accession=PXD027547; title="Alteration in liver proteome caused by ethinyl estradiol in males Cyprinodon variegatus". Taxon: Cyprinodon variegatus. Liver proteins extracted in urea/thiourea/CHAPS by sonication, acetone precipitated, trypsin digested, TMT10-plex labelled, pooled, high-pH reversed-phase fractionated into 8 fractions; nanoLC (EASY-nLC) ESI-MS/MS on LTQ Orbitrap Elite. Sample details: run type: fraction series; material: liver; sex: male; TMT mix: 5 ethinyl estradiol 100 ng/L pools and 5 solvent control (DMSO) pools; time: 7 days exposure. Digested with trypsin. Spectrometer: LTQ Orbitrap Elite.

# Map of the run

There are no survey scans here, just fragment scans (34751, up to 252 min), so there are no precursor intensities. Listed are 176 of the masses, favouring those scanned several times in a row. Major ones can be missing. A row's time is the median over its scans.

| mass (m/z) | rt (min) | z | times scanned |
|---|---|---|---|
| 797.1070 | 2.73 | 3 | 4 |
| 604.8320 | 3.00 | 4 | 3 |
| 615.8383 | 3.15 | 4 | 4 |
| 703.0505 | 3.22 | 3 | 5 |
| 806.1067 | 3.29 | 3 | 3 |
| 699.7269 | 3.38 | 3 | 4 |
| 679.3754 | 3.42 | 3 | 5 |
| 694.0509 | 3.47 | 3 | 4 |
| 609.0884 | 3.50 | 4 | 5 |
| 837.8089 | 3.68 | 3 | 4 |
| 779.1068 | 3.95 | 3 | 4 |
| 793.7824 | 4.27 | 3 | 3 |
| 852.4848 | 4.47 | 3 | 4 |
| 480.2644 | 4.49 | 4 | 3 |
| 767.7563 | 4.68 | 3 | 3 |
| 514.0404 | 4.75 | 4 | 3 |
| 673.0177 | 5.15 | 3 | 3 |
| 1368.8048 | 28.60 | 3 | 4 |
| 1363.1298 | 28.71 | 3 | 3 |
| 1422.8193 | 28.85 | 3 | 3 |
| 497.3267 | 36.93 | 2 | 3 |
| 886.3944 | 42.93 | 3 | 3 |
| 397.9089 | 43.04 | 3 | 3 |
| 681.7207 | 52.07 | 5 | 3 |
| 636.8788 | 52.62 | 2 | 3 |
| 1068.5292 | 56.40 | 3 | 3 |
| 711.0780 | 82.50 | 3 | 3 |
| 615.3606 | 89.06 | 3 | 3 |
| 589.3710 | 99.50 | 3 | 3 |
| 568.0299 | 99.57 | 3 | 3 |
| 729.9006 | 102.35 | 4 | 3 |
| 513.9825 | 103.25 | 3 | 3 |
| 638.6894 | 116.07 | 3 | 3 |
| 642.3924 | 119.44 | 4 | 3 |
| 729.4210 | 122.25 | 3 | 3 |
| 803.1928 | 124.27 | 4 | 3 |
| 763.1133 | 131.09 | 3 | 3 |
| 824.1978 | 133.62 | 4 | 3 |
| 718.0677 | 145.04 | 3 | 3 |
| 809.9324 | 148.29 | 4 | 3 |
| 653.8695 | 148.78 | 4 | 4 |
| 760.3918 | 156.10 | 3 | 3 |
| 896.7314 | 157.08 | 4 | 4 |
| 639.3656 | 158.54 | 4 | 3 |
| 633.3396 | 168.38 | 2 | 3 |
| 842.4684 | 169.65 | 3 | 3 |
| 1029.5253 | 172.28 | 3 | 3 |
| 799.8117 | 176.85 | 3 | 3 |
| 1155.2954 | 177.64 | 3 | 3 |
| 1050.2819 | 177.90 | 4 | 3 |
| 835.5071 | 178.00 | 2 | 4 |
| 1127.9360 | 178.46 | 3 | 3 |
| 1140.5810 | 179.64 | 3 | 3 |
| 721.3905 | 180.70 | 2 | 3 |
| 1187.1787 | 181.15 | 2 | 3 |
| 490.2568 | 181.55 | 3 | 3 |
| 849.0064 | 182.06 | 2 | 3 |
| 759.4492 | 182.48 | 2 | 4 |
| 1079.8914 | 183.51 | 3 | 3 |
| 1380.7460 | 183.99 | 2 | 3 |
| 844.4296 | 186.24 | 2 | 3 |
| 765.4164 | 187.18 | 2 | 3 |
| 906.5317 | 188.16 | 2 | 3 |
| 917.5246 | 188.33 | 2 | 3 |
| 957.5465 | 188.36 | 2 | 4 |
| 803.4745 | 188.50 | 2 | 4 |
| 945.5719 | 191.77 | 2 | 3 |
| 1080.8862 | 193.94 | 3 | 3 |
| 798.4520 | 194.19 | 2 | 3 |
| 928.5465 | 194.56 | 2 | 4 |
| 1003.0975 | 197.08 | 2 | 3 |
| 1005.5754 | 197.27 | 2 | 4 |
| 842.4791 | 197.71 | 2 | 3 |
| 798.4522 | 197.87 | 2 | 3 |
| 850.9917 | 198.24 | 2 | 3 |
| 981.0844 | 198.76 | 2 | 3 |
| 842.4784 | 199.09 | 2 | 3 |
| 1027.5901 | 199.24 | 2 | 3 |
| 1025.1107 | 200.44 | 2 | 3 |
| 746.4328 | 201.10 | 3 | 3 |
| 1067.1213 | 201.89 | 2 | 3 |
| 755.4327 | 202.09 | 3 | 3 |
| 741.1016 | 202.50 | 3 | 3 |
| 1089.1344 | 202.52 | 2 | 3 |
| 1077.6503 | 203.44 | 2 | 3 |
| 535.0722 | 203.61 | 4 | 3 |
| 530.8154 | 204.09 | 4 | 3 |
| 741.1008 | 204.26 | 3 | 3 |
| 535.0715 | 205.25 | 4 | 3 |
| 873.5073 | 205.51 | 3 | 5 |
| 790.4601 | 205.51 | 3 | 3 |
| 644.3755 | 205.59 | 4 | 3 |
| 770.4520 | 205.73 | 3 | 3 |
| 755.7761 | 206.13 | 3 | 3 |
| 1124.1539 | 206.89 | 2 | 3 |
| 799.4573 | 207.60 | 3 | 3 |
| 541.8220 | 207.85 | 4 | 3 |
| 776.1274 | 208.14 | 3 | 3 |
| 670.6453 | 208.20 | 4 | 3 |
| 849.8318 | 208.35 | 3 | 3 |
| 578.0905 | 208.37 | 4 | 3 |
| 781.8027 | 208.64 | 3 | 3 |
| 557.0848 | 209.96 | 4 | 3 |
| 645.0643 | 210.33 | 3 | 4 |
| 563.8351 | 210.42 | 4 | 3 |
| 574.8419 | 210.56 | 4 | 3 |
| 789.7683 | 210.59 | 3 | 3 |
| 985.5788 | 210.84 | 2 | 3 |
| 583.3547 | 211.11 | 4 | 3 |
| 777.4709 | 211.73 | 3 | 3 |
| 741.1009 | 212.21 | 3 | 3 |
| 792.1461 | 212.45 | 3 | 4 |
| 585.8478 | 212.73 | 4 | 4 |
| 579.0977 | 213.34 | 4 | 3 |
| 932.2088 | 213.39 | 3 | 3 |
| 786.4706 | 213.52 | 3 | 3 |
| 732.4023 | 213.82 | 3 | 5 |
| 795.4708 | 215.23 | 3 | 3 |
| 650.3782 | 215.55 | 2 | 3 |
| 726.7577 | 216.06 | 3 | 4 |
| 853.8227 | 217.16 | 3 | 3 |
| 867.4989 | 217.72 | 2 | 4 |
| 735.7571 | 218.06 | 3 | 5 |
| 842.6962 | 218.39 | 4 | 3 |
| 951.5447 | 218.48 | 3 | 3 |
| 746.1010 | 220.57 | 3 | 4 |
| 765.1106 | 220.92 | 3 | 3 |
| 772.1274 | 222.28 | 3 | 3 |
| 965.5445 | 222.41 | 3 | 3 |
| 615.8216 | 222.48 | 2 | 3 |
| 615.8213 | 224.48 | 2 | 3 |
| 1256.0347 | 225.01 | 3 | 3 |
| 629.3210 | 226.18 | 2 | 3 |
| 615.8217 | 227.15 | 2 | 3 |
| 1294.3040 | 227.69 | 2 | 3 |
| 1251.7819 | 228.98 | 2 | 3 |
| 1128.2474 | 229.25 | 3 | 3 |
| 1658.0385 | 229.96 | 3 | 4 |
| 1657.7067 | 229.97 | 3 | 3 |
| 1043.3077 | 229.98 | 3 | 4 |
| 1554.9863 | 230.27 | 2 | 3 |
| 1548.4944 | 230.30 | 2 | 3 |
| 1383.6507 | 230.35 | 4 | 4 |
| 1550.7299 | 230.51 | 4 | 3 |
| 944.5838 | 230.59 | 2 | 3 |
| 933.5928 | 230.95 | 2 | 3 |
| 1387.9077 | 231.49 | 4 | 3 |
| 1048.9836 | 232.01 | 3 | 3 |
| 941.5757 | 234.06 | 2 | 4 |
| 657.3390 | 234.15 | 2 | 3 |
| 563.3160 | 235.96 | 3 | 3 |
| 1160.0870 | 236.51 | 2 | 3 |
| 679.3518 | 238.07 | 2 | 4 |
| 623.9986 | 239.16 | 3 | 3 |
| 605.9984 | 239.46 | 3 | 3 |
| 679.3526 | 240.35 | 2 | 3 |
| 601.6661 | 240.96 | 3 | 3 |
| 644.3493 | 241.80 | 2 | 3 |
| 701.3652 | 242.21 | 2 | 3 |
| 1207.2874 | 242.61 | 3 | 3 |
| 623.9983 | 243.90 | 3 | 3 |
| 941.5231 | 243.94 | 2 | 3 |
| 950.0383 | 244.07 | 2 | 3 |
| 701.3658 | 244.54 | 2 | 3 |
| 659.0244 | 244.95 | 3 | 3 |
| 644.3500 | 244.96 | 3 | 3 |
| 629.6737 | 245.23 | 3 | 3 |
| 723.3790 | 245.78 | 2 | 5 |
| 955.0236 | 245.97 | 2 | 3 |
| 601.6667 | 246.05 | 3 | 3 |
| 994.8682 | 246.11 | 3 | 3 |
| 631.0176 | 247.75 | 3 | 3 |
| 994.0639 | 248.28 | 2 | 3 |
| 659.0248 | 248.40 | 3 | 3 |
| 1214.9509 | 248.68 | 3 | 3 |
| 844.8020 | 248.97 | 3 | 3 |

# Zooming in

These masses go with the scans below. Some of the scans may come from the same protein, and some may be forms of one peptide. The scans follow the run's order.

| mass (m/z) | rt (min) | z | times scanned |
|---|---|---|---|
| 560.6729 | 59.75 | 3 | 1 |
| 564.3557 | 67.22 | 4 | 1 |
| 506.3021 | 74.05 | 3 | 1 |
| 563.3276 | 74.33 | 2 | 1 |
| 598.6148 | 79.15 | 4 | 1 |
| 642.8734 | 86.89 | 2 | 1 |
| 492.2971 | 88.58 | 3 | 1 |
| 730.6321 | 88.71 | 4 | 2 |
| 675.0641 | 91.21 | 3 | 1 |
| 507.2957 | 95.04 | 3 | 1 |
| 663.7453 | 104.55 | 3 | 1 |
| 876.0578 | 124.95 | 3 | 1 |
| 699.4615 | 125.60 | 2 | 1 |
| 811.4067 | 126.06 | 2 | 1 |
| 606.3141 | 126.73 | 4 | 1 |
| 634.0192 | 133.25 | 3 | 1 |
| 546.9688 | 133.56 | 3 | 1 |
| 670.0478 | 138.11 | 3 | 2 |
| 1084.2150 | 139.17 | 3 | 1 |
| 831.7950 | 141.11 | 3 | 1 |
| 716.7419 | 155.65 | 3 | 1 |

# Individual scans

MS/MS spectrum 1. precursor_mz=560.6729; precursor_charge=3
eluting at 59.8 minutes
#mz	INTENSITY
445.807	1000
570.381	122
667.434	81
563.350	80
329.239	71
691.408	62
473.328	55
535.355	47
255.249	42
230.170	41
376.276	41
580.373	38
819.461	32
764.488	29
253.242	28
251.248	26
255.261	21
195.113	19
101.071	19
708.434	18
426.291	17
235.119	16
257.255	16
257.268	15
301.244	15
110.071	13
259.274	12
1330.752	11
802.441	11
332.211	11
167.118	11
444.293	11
Sequence: (tmt)-VPHQQPPPPPK(tmt) (99%)
Fragment annotation:
mz,ion
101.071,immonium Q
110.071,immonium H
230.170,whole tag
301.244,a1
329.239,b1
376.276,y1
426.291,b2
473.328,y2
535.355,a3
563.350,b3
570.381,y3
667.434,y4
691.408,b4
764.488,y5
802.441,b5-NH3
819.461,b5

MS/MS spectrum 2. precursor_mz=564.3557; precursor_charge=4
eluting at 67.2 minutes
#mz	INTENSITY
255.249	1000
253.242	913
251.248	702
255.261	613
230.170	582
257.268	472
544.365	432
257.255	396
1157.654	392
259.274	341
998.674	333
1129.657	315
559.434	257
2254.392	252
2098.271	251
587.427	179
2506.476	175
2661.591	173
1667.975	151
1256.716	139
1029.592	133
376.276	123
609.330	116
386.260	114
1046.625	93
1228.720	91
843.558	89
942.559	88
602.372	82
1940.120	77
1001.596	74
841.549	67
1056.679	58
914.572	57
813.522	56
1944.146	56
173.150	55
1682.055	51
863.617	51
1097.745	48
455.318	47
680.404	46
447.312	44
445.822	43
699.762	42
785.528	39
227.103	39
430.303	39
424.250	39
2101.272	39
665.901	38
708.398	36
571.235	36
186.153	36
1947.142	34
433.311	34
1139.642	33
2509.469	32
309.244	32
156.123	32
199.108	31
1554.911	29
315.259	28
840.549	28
Sequence: (tmt)-K(tmt)PEESQVPK(tmt)PAK(tmt) (99%)
Fragment annotation:
mz,ion
230.170,whole tag
376.276,y1
447.312,y2
544.365,y3
559.434,a1
571.235,internal PEESQ
587.427,b1
785.528,a3
813.522,b3
914.572,a4
942.559,b4
998.674,y5
1001.596,a5
1029.592,b5
1097.745,y6
1129.657,a6
1139.642,b6-H2O
1157.654,b6
1228.720,a7
1256.716,b7
1667.975,y11
2254.392,precursor

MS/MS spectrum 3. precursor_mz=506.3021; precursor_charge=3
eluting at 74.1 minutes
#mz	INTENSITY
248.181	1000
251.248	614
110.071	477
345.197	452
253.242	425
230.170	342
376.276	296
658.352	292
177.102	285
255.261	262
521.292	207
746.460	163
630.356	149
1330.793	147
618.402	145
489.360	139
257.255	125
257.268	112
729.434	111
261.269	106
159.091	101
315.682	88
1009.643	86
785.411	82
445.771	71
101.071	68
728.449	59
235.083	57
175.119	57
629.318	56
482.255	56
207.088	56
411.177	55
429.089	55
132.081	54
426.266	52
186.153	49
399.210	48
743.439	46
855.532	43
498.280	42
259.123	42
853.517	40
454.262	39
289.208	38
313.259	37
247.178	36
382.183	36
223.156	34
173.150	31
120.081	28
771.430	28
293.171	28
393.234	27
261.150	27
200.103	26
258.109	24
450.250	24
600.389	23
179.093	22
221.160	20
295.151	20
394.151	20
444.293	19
Sequence: (tmt)-AEDLLQEIK(tmt) (80%)
Fragment annotation:
mz,ion
101.071,immonium Q
230.170,whole tag
376.276,y1
489.360,y2
600.389,y3-H2O
618.402,y3
728.449,y4-H2O
729.434,y4-NH3
746.460,y4

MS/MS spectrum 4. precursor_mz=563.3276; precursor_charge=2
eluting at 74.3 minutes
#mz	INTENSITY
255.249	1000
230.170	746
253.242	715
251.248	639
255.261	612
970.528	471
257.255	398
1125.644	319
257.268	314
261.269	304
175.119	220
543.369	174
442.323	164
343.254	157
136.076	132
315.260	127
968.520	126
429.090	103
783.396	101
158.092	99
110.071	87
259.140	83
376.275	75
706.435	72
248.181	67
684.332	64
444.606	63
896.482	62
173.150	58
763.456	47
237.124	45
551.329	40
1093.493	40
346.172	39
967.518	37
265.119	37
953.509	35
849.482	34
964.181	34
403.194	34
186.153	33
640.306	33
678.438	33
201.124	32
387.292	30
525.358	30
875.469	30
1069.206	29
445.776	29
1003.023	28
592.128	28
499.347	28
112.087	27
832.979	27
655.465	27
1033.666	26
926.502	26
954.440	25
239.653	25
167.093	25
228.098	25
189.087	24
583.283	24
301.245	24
Sequence: (tmt)-LVTYGSTR (99%)
Fragment annotation:
mz,ion
112.087,immonium R-NH3
136.076,immonium Y
158.092,y1-NH3
175.119,y1
230.170,whole tag
259.140,y2-NH3
315.260,a1
343.254,b1
346.172,y3-NH3
403.194,y4-NH3
442.323,b2
525.358,b3-H2O
543.369,b3
583.283,y5
678.438,a4
684.332,y6
706.435,b4
763.456,b5
783.396,y7
1125.644,precursor

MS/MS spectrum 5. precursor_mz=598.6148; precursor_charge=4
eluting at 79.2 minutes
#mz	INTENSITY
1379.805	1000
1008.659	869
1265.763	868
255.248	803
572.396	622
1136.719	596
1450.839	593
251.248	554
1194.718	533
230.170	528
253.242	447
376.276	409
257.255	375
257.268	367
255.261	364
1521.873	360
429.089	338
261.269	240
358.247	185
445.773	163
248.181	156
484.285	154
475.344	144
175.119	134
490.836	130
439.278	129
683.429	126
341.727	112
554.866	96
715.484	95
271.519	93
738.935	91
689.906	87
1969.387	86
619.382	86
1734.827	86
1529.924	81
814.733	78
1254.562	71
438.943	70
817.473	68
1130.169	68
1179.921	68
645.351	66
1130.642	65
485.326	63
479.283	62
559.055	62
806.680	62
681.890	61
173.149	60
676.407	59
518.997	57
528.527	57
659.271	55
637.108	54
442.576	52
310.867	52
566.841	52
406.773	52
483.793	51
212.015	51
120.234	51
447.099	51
Sequence: (tmt)-K(tmt)QPPVQENAAAVQPVK(tmt) (99%)
Fragment annotation:
mz,ion
230.170,whole tag
358.247,b2 2+
376.276,y1
406.773,b3 2+
475.344,y2
572.396,y3
681.890,b8-NH3 2+
683.429,y4-NH3
715.484,b2
1008.659,b5
1136.719,b6
1265.763,b7
1379.805,b8
1450.839,b9
1521.873,b10

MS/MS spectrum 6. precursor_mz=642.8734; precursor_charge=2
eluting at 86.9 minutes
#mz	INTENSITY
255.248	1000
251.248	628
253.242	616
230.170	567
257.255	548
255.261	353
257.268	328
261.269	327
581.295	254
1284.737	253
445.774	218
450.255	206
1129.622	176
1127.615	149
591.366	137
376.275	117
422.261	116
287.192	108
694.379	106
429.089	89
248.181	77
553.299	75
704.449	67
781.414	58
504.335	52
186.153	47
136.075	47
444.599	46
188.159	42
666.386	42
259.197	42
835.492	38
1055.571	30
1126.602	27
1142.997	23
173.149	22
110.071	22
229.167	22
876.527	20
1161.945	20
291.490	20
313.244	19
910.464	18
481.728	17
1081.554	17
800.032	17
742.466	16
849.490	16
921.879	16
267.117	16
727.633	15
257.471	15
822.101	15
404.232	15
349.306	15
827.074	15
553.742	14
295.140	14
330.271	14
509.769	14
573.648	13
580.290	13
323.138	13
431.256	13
Sequence: (tmt)-GYMLSQK(tmt) (90%)
Fragment annotation:
mz,ion
136.075,immonium Y
230.170,whole tag
259.197,a1
287.192,b1
376.275,y1
422.261,a2
450.255,b2
504.335,y2
553.299,a3
581.295,b3
591.366,y3
666.386,a4
694.379,b4
704.449,y4
781.414,b5
835.492,y5
1284.737,precursor

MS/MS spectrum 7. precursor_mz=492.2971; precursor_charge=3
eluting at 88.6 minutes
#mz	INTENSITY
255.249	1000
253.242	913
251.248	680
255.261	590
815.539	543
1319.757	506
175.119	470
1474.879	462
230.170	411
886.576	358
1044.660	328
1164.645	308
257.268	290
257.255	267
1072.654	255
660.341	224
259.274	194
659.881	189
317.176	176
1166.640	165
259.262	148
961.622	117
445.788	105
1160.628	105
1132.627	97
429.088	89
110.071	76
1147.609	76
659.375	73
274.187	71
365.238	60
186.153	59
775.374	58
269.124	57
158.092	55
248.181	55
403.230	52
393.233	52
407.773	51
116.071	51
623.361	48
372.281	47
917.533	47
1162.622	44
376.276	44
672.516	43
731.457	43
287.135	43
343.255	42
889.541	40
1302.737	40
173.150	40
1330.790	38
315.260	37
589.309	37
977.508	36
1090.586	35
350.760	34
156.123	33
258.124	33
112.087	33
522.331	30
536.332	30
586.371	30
Sequence: (tmt)-LK(tmt)DAWVER (99%)
Fragment annotation:
mz,ion
112.087,immonium R-NH3
158.092,y1-NH3
175.119,y1
230.170,whole tag
287.135,y2-NH3
315.260,a1
343.255,b1
350.760,b2 2+
403.230,y3
586.371,b6 2+
589.309,y4
660.341,y5
672.516,a2
775.374,y6
815.539,b3
886.576,b4
1044.660,a5
1072.654,b5
1132.627,y7
1474.879,precursor

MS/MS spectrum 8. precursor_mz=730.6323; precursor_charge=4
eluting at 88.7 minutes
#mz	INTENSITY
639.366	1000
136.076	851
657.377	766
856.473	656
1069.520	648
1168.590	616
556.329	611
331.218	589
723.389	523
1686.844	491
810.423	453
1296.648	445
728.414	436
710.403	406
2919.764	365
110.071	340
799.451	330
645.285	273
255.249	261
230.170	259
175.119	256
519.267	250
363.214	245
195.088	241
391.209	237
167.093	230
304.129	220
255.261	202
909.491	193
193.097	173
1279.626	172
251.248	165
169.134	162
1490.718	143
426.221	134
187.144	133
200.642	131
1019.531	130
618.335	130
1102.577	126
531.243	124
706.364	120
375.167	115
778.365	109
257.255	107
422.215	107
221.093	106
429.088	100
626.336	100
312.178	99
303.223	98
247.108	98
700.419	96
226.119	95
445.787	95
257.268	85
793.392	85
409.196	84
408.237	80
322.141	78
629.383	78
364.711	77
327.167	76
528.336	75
Sequence: (tmt)-TPQTAAGYTIPVGHQVC(cam)VSPTVNHR (99%)
Fragment annotation:
mz,ion
110.071,immonium H
136.076,immonium Y
167.093,internal GH-CO
175.119,y1
193.097,internal GY-CO
195.088,internal GH
221.093,internal GY
226.119,internal PQ
230.170,whole tag
303.223,a1
304.129,internal GYT-H2O
312.178,y2
322.141,internal GYT
327.167,internal PQT
331.218,b1
391.209,internal PVGH
409.196,y3-NH3
422.215,internal VGHQ
426.221,y3
519.267,internal PVGHQ
528.336,a3
556.329,b3
618.335,internal PVGHQV
626.336,y5
629.383,a4
639.366,b4-H2O
657.377,b4
700.419,a5
706.364,y6-NH3
710.403,b5-H2O
723.389,y6
728.414,b5
793.392,y7-NH3
799.451,b6
810.423,y7
856.473,b7
909.491,y8
1019.531,b8
1069.520,y9
1102.577,b9-H2O
1168.590,y10
1279.626,y11-NH3
1296.648,y11
1490.718,y13
1686.844,y15

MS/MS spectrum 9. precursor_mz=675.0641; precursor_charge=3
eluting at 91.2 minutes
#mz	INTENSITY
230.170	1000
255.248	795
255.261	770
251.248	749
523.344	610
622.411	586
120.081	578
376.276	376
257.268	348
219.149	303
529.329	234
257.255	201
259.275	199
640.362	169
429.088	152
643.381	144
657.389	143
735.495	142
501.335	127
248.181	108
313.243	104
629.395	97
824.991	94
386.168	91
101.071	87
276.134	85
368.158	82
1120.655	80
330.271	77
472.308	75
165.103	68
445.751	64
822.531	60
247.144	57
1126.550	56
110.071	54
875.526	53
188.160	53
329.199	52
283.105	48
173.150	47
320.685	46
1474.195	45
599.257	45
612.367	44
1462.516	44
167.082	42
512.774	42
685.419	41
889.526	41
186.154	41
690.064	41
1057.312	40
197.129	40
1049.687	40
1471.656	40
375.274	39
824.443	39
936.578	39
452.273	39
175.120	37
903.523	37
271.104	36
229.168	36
Sequence: VFQGNK(tmt)PSNSIVFK(tmt) (99%)
Fragment annotation:
mz,ion
101.071,immonium Q
120.081,immonium F
219.149,a2
230.170,whole tag
247.144,b2
376.276,y1
386.168,internal PSNS
523.344,y2
529.329,internal GNK(tmt)
622.411,y3
657.389,internal QGNK(tmt)
735.495,y4
822.531,y5
824.991,y11 2+
875.526,a6
903.523,b6
936.578,y6
1120.655,y8

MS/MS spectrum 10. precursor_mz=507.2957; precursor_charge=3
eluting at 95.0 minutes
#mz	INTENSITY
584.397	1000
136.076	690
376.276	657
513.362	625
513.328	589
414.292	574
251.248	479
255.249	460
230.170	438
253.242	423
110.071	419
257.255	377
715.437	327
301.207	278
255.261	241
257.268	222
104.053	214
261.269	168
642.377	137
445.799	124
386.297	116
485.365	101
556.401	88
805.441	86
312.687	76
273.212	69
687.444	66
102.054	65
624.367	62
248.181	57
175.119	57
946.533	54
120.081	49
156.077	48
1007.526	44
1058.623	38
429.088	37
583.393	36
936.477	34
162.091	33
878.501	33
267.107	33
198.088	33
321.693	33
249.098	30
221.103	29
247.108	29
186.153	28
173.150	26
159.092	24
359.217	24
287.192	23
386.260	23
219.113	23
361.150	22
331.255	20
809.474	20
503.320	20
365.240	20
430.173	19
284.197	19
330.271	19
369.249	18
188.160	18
Sequence: (tmt)-ALVAMYEHK(tmt) (99%)
Fragment annotation:
mz,ion
102.054,immonium E
104.053,immonium M
110.071,immonium H
136.076,immonium Y
230.170,whole tag
249.098,internal EH-H2O
267.107,internal EH
273.212,a1
284.197,internal LVA
301.207,b1
312.687,y3-H2O 2+
321.693,y3 2+
376.276,y1
386.297,a2
414.292,b2
430.173,internal YEH
485.365,a3
513.362,b3
556.401,a4
584.397,b4
624.367,y3-H2O
642.377,y3
687.444,a5
715.437,b5
805.441,y4
878.501,b6
936.477,y5

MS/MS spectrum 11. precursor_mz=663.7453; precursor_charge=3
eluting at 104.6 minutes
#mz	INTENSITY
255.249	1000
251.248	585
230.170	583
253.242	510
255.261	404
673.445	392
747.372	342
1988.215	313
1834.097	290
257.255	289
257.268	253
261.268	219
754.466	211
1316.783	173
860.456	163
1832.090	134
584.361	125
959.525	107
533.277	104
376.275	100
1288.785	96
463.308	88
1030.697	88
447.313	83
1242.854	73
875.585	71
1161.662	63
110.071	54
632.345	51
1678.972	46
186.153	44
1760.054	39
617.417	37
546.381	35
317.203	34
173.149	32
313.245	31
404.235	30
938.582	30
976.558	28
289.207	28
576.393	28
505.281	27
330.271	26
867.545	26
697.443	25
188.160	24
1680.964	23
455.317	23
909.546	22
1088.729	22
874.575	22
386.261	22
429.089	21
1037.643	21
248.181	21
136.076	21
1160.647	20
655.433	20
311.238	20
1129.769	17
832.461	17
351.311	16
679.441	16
Sequence: (tmt)-SSEVDLVK(tmt)PLSK(tmt) (99%)
Fragment annotation:
mz,ion
230.170,whole tag
289.207,a1
317.203,b1
376.275,y1
404.235,b2
463.308,y2
505.281,a3
533.277,b3
576.393,y3
632.345,b4
655.433,y4-H2O
673.445,y4
679.441,y8 2+
747.372,b5
832.461,a6
860.456,b6
959.525,b7
1030.697,y5
1129.769,y6
1242.854,y7
1288.785,a8
1316.783,b8

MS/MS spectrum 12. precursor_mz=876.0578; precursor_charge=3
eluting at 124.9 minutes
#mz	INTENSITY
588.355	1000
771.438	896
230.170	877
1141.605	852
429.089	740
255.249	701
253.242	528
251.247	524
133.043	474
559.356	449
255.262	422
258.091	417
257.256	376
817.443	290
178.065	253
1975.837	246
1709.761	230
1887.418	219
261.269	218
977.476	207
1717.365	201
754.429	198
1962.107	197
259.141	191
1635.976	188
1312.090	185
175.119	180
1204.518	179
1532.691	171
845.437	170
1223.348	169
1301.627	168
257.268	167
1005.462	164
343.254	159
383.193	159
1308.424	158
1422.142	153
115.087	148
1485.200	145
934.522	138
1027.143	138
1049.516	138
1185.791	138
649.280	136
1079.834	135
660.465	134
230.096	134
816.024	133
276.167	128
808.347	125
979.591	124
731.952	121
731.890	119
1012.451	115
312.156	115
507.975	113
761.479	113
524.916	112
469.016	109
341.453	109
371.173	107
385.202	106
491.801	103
Sequence: (tmt)-ISTGPC(cam)C(cam)C(cam)C(cam)C(cam)PC(cam)LPDVAITR (99%)
Fragment annotation:
mz,ion
133.043,immonium C(cam)
175.119,y1
230.170,whole tag
259.141,y2-NH3
276.167,y2
312.156,internal PDV
343.254,b1
371.173,internal PC(cam)L
383.193,internal PDVA
559.356,y5
588.355,b4
771.438,y7
817.443,a6
845.437,b6
977.476,a7
1005.462,b7
1141.605,y10
1301.627,y11

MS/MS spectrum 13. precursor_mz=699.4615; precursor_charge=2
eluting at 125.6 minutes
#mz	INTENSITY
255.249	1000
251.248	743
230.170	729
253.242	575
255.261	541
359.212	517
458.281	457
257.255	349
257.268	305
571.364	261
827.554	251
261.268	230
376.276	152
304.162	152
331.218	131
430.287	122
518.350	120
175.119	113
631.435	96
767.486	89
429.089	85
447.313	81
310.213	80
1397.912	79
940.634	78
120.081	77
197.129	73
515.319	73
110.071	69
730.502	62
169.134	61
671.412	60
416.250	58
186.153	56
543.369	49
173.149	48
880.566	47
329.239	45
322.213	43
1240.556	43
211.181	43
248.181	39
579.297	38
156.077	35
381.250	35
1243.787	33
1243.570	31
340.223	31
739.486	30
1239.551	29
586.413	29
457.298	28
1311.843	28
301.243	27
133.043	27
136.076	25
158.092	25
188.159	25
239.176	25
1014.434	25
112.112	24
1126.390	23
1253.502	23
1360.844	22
Sequence: (tmt)-EVLPVLAAK(tmt) (99%)
Fragment annotation:
mz,ion
230.170,whole tag
310.213,internal VLP
331.218,a1
359.212,b1
376.276,y1
381.250,internal PVLA
430.287,a2
447.313,y2
458.281,b2
518.350,y3
543.369,a3
571.364,b3
631.435,y4
730.502,y5
739.486,a5
767.486,b5
827.554,y6
880.566,b6
940.634,y7
1397.912,precursor

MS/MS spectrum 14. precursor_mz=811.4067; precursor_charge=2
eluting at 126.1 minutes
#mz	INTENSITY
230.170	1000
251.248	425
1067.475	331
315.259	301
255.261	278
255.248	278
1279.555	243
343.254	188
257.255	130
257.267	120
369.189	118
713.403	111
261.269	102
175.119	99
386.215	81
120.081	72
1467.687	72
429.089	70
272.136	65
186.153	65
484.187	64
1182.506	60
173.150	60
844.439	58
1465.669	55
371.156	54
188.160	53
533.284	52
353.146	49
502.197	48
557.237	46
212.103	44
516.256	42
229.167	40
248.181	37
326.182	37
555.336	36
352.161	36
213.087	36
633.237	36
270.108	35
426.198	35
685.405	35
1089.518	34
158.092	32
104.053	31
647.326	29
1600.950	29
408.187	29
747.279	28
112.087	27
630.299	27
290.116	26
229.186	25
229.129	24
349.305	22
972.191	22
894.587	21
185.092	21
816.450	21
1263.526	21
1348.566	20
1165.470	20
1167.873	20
Sequence: (tmt)-LPDGTMMNFPNR (99%)
Fragment annotation:
mz,ion
104.053,immonium M
112.087,immonium R-NH3
120.081,immonium F
158.092,y1-NH3
175.119,y1
230.170,whole tag
270.108,internal PDG
272.136,y2-NH3
290.116,internal GTM
315.259,a1
343.254,b1
369.189,y3-NH3
371.156,internal PDGT
386.215,y3
502.197,internal PDGTM
516.256,y4-NH3
533.284,y4
555.336,b3
630.299,y5-NH3
633.237,internal PDGTMM
647.326,y5
685.405,a5
713.403,b5
816.450,a6
844.439,b6
1067.475,y9
1089.518,b8
1165.470,y10-NH3
1182.506,y10
1279.555,y11

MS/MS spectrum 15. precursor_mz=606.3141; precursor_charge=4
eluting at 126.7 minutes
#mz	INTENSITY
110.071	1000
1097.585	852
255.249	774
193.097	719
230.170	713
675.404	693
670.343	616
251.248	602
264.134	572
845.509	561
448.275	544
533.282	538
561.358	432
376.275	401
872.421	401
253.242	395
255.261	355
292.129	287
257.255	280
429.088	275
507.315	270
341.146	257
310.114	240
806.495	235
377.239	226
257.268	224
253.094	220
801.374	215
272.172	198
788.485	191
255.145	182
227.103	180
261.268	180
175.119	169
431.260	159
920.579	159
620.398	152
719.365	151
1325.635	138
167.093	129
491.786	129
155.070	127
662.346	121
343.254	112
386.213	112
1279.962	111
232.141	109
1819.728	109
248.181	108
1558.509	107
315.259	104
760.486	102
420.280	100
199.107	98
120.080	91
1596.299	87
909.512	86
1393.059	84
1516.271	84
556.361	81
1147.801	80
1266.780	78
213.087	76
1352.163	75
Sequence: (tmt)-FAINIGHDPENIAMHFNPR (99%)
Fragment annotation:
mz,ion
110.071,immonium H
120.080,immonium F
175.119,y1
199.107,internal PE-CO
213.087,internal DP
227.103,internal PE
230.170,whole tag
253.094,internal HD
255.145,y2-NH3
272.172,y2
310.114,internal GHD
341.146,internal PEN
377.239,b1
386.213,y3
420.280,a2
448.275,b2
491.786,b7 2+
533.282,y4
561.358,b3
662.346,b10 2+
670.343,y5
675.404,b4
719.365,b11 2+
760.486,a5
788.485,b5
801.374,y6
845.509,b6
872.421,y7
1097.585,b8
1325.635,y11

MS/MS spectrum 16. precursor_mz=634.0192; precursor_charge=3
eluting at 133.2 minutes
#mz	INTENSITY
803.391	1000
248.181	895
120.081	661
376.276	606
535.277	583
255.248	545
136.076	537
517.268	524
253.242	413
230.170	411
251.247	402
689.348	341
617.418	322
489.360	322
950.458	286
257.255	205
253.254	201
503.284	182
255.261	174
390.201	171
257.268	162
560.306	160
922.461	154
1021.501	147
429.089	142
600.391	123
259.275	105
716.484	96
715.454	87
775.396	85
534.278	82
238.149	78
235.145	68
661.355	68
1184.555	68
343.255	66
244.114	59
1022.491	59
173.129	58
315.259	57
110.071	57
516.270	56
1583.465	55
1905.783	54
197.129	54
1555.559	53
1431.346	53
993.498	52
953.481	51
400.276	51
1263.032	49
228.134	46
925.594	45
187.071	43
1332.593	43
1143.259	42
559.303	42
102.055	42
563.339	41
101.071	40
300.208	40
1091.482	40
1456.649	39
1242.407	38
Sequence: (tmt)-C(cam)IGENFAYVQIK(tmt) (99%)
Fragment annotation:
mz,ion
101.071,immonium Q
102.055,immonium E
120.081,immonium F
136.076,immonium Y
187.071,internal GE
228.134,internal VQ
230.170,whole tag
376.276,y1
390.201,b1
489.360,y2
503.284,b2
560.306,b3
600.391,y3-NH3
617.418,y3
661.355,a4
689.348,b4
716.484,y4
775.396,a5
803.391,b5
922.461,a6
950.458,b6
993.498,a7
1021.501,b7
1184.555,b8

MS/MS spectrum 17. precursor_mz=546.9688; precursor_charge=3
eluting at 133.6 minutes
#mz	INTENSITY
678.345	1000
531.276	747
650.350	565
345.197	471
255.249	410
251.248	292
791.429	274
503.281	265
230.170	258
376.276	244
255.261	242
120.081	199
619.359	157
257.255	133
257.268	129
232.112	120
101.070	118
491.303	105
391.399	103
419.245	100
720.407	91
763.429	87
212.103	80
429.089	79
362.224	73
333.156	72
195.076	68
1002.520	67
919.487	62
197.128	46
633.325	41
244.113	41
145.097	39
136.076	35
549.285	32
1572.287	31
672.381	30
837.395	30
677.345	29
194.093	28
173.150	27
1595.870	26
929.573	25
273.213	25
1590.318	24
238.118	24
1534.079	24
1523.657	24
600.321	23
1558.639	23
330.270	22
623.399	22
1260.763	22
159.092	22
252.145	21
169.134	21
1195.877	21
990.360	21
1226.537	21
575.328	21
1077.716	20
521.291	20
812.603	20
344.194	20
Sequence: (tmt)-DWFLQTAGDK(tmt) (99%)
Fragment annotation:
mz,ion
101.070,immonium Q
120.081,immonium F
159.092,immonium W
230.170,whole tag
345.197,b1
376.276,y1
491.303,y2
503.281,a2
531.276,b2
619.359,y4
650.350,a3
678.345,b3
720.407,y5
763.429,a4
791.429,b4
919.487,b5
1002.520,b6-H2O

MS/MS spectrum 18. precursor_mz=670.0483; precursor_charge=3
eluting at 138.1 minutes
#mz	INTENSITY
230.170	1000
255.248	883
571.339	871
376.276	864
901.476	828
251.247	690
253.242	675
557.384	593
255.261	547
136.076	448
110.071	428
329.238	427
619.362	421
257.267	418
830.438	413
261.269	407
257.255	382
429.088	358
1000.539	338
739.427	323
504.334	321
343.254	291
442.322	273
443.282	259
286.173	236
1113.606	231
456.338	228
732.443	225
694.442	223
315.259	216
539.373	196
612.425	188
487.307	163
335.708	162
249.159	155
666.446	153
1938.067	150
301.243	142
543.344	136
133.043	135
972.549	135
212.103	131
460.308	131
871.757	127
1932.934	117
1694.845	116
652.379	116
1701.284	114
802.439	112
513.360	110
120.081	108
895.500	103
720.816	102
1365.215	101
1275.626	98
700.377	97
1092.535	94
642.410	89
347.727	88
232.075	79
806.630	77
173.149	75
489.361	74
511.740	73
Sequence: (tmt)-VNQVC(cam)AVLYLDQK(tmt) (99%)
Fragment annotation:
mz,ion
133.043,immonium C(cam)
136.076,immonium Y
230.170,whole tag
301.243,a1
329.238,b1
376.276,y1
443.282,b2
487.307,y2-NH3
504.334,y2
543.344,a3
571.339,b3
619.362,y3
732.443,y4
802.439,a5
830.438,b5
895.500,y5
901.476,b6
972.549,a7
1000.539,b7

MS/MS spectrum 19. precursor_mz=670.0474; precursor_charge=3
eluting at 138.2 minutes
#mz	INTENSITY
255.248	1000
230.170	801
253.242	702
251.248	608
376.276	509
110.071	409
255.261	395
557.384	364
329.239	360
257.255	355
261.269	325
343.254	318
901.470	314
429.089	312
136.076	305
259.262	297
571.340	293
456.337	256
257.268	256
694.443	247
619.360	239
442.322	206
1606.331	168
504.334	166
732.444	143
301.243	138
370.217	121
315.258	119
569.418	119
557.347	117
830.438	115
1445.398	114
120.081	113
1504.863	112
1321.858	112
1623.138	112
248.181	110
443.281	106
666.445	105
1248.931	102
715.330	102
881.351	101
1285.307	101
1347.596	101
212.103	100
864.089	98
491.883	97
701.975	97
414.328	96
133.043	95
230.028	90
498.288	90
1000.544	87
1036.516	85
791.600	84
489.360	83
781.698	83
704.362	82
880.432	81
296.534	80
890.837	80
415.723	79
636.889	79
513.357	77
The same precursor as scan 18 and at about the same time. Recurring here: that scan's b3, b5, b6, b7, y1, y2, y3 and y4.
Sequence: (tmt)-VNQVC(cam)AVLYLDQK(tmt) (99%)
Fragment annotation:
mz,ion
133.043,immonium C(cam)
136.076,immonium Y
230.170,whole tag
301.243,a1
329.239,b1
376.276,y1
443.281,b2
504.334,y2
571.340,b3
619.360,y3
732.444,y4
830.438,b5
901.470,b6
1000.544,b7

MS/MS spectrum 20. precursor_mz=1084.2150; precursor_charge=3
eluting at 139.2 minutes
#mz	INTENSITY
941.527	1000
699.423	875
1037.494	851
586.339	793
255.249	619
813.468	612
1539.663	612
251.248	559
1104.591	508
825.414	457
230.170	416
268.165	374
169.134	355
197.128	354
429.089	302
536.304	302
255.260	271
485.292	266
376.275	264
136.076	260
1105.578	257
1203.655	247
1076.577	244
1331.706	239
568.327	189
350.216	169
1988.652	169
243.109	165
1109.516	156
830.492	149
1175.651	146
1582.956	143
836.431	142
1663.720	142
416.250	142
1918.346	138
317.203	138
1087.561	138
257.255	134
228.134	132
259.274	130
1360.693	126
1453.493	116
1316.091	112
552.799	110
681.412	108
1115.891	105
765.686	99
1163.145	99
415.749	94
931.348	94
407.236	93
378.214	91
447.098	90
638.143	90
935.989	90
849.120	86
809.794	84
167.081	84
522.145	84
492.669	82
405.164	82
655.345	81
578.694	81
Sequence: (tmt)-SPATLNQYVQPVALPSSC(cam)APDGTMC(cam)K(tmt) (99%)
Fragment annotation:
mz,ion
136.076,immonium Y
169.134,internal PV-CO
197.128,internal PV
228.134,internal LN
230.170,whole tag
243.109,internal NQ
268.165,internal PVA
317.203,b1
376.275,y1
485.292,b3
536.304,y2
568.327,b4-H2O
586.339,b4
681.412,b5-H2O
699.423,b5
813.468,b6
825.414,y5
941.527,b7
1037.494,y7
1087.561,b8-NH3
1104.591,b8
1203.655,b9
1331.706,b10
1539.663,y12

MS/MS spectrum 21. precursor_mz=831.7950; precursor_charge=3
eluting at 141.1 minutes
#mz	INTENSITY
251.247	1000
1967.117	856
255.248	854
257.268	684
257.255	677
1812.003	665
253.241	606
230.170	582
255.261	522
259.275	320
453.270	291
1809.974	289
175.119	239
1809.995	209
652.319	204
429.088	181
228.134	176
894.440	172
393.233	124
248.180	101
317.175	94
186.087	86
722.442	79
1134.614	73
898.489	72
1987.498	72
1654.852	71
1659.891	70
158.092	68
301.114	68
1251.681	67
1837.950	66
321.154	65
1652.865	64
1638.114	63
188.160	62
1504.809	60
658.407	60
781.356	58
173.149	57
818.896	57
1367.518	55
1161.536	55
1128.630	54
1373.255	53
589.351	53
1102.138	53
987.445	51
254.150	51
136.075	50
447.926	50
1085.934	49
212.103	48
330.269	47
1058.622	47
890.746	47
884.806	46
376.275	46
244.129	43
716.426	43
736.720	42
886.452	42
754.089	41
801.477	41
Sequence: (ac)-ALNADPNFK(tmt)K(tmt)LEQWYR (85%)
Fragment annotation:
mz,ion
136.075,immonium Y
158.092,y1-NH3
175.119,y1
230.170,whole tag
321.154,y2-NH3
652.319,y4
781.356,y5
894.440,y6
1251.681,y7
1967.117,y11

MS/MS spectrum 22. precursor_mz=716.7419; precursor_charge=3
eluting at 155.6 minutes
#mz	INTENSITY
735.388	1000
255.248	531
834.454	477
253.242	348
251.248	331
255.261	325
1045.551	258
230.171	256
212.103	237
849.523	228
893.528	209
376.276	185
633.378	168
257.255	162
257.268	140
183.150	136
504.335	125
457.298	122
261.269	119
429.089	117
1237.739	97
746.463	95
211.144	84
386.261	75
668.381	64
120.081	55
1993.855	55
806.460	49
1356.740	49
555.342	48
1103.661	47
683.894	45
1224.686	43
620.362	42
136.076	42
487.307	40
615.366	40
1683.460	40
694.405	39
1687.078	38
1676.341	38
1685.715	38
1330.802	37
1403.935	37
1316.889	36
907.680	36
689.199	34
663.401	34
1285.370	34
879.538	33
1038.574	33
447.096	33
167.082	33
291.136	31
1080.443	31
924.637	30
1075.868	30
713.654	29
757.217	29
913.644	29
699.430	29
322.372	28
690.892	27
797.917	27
Sequence: (tmt)-GVAYDVPNPLFLEQK(tmt) (99%)
Fragment annotation:
mz,ion
120.081,immonium F
136.076,immonium Y
183.150,internal PL-CO
211.144,internal PL
212.103,internal PN
230.171,whole tag
376.276,y1
386.261,b2
457.298,b3
487.307,y2-NH3
504.335,y2
615.366,y3-H2O
620.362,b4
633.378,y3
735.388,b5
746.463,y4
806.460,a6
834.454,b6
893.528,y5
1045.551,b8
1103.661,y7

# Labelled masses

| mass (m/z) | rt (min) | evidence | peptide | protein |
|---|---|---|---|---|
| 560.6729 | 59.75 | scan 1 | (tmt)-VPHQQPPPPPK(tmt) | Protein LYRIC-like (A0A3Q2EIF1) |
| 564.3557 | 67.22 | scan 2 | (tmt)-K(tmt)PEESQVPK(tmt)PAK(tmt) | Protein LYRIC-like (A0A3Q2EIF1) |
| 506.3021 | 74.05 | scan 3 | (tmt)-AEDLLQEIK(tmt) (uncertain) | PPFIA binding protein 2 (A0A3Q2DKL5), if the peptide is right |
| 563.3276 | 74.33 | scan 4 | (tmt)-LVTYGSTR | Propionyl-CoA carboxylase alpha chain, mitochondrial (A0A3Q2E016) |
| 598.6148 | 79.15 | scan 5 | (tmt)-K(tmt)QPPVQENAAAVQPVK(tmt) | Protein LYRIC-like (A0A3Q2EIF1) |
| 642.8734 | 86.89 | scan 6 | (tmt)-GYMLSQK(tmt) | Solute carrier family 51 member A (A0A3Q2DUE3) |
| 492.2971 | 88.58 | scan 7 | (tmt)-LK(tmt)DAWVER | Lanosterol 14-alpha demethylase (A0A3Q2E4G2) |
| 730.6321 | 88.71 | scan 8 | (tmt)-TPQTAAGYTIPVGHQVC(cam)VSPTVNHR | Lanosterol 14-alpha demethylase (A0A3Q2E4G2) |
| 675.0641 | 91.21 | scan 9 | VFQGNK(tmt)PSNSIVFK(tmt) | Glucose-6-phosphate isomerase (A0A3Q2G2P3) |
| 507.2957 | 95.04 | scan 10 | (tmt)-ALVAMYEHK(tmt) | Glucose-6-phosphate isomerase (A0A3Q2G2P3) |
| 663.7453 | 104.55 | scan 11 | (tmt)-SSEVDLVK(tmt)PLSK(tmt) | Programmed cell death 6-interacting protein (A0A3Q2CKJ8) |
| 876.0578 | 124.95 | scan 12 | (tmt)-ISTGPC(cam)C(cam)C(cam)C(cam)C(cam)PC(cam)LPDVAITR | Solute carrier family 51 member A (A0A3Q2DUE3) |
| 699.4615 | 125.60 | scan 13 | (tmt)-EVLPVLAAK(tmt) | Programmed cell death 6-interacting protein (A0A3Q2CKJ8) |
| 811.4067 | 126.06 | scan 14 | (tmt)-LPDGTMMNFPNR | Galectin (A0A3Q2CVC3) |
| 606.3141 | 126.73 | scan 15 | (tmt)-FAINIGHDPENIAMHFNPR | Galectin (A0A3Q2CVC3) |
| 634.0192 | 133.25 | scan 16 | (tmt)-C(cam)IGENFAYVQIK(tmt) | Lanosterol 14-alpha demethylase (A0A3Q2E4G2) |
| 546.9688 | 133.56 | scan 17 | (tmt)-DWFLQTAGDK(tmt) | Glucose-6-phosphate isomerase (A0A3Q2G2P3) |
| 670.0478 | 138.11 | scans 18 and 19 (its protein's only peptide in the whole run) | (tmt)-VNQVC(cam)AVLYLDQK(tmt) | Acid sphingomyelinase-like phosphodiesterase (A0A3Q2EG54) (rests on one peptide) |
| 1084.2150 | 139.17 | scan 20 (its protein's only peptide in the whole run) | (tmt)-SPATLNQYVQPVALPSSC(cam)APDGTMC(cam)K(tmt) | trypsin (A0A3Q2D2T2) (rests on one peptide) |
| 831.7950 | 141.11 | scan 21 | (ac)-ALNADPNFK(tmt)K(tmt)LEQWYR | Glucose-6-phosphate isomerase (A0A3Q2G2P3) |
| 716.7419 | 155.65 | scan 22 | (tmt)-GVAYDVPNPLFLEQK(tmt) | Lanosterol 14-alpha demethylase (A0A3Q2E4G2) |

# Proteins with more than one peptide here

- Scans 1, 2 and 5: 3 peptides of Protein LYRIC-like (A0A3Q2EIF1). These scans cover residues 133-143, 449-464 and 513-524 of its 532 residues.
- Scans 6 and 12: 2 peptides of Solute carrier family 51 member A (A0A3Q2DUE3). These scans cover residues 136-155 and 275-281 of its 325 residues.
- Scans 7, 8, 16 and 22: 4 peptides of Lanosterol 14-alpha demethylase (A0A3Q2E4G2). These scans cover residues 138-152, 382-414 and 445-456 of its 499 residues.
- Scans 9, 10, 17 and 21: 4 peptides of Glucose-6-phosphate isomerase (A0A3Q2G2P3). These scans cover residues 2-17, 226-235, 466-479 and 488-496 of its 553 residues.
- Scans 11 and 13: 2 peptides of Programmed cell death 6-interacting protein (A0A3Q2CKJ8). These scans cover residues 12-23 and 239-247 of its 875 residues.
- Scans 14 and 15: 2 peptides of Galectin (A0A3Q2CVC3). These scans cover residues 27-45 and 97-108 of its 131 residues.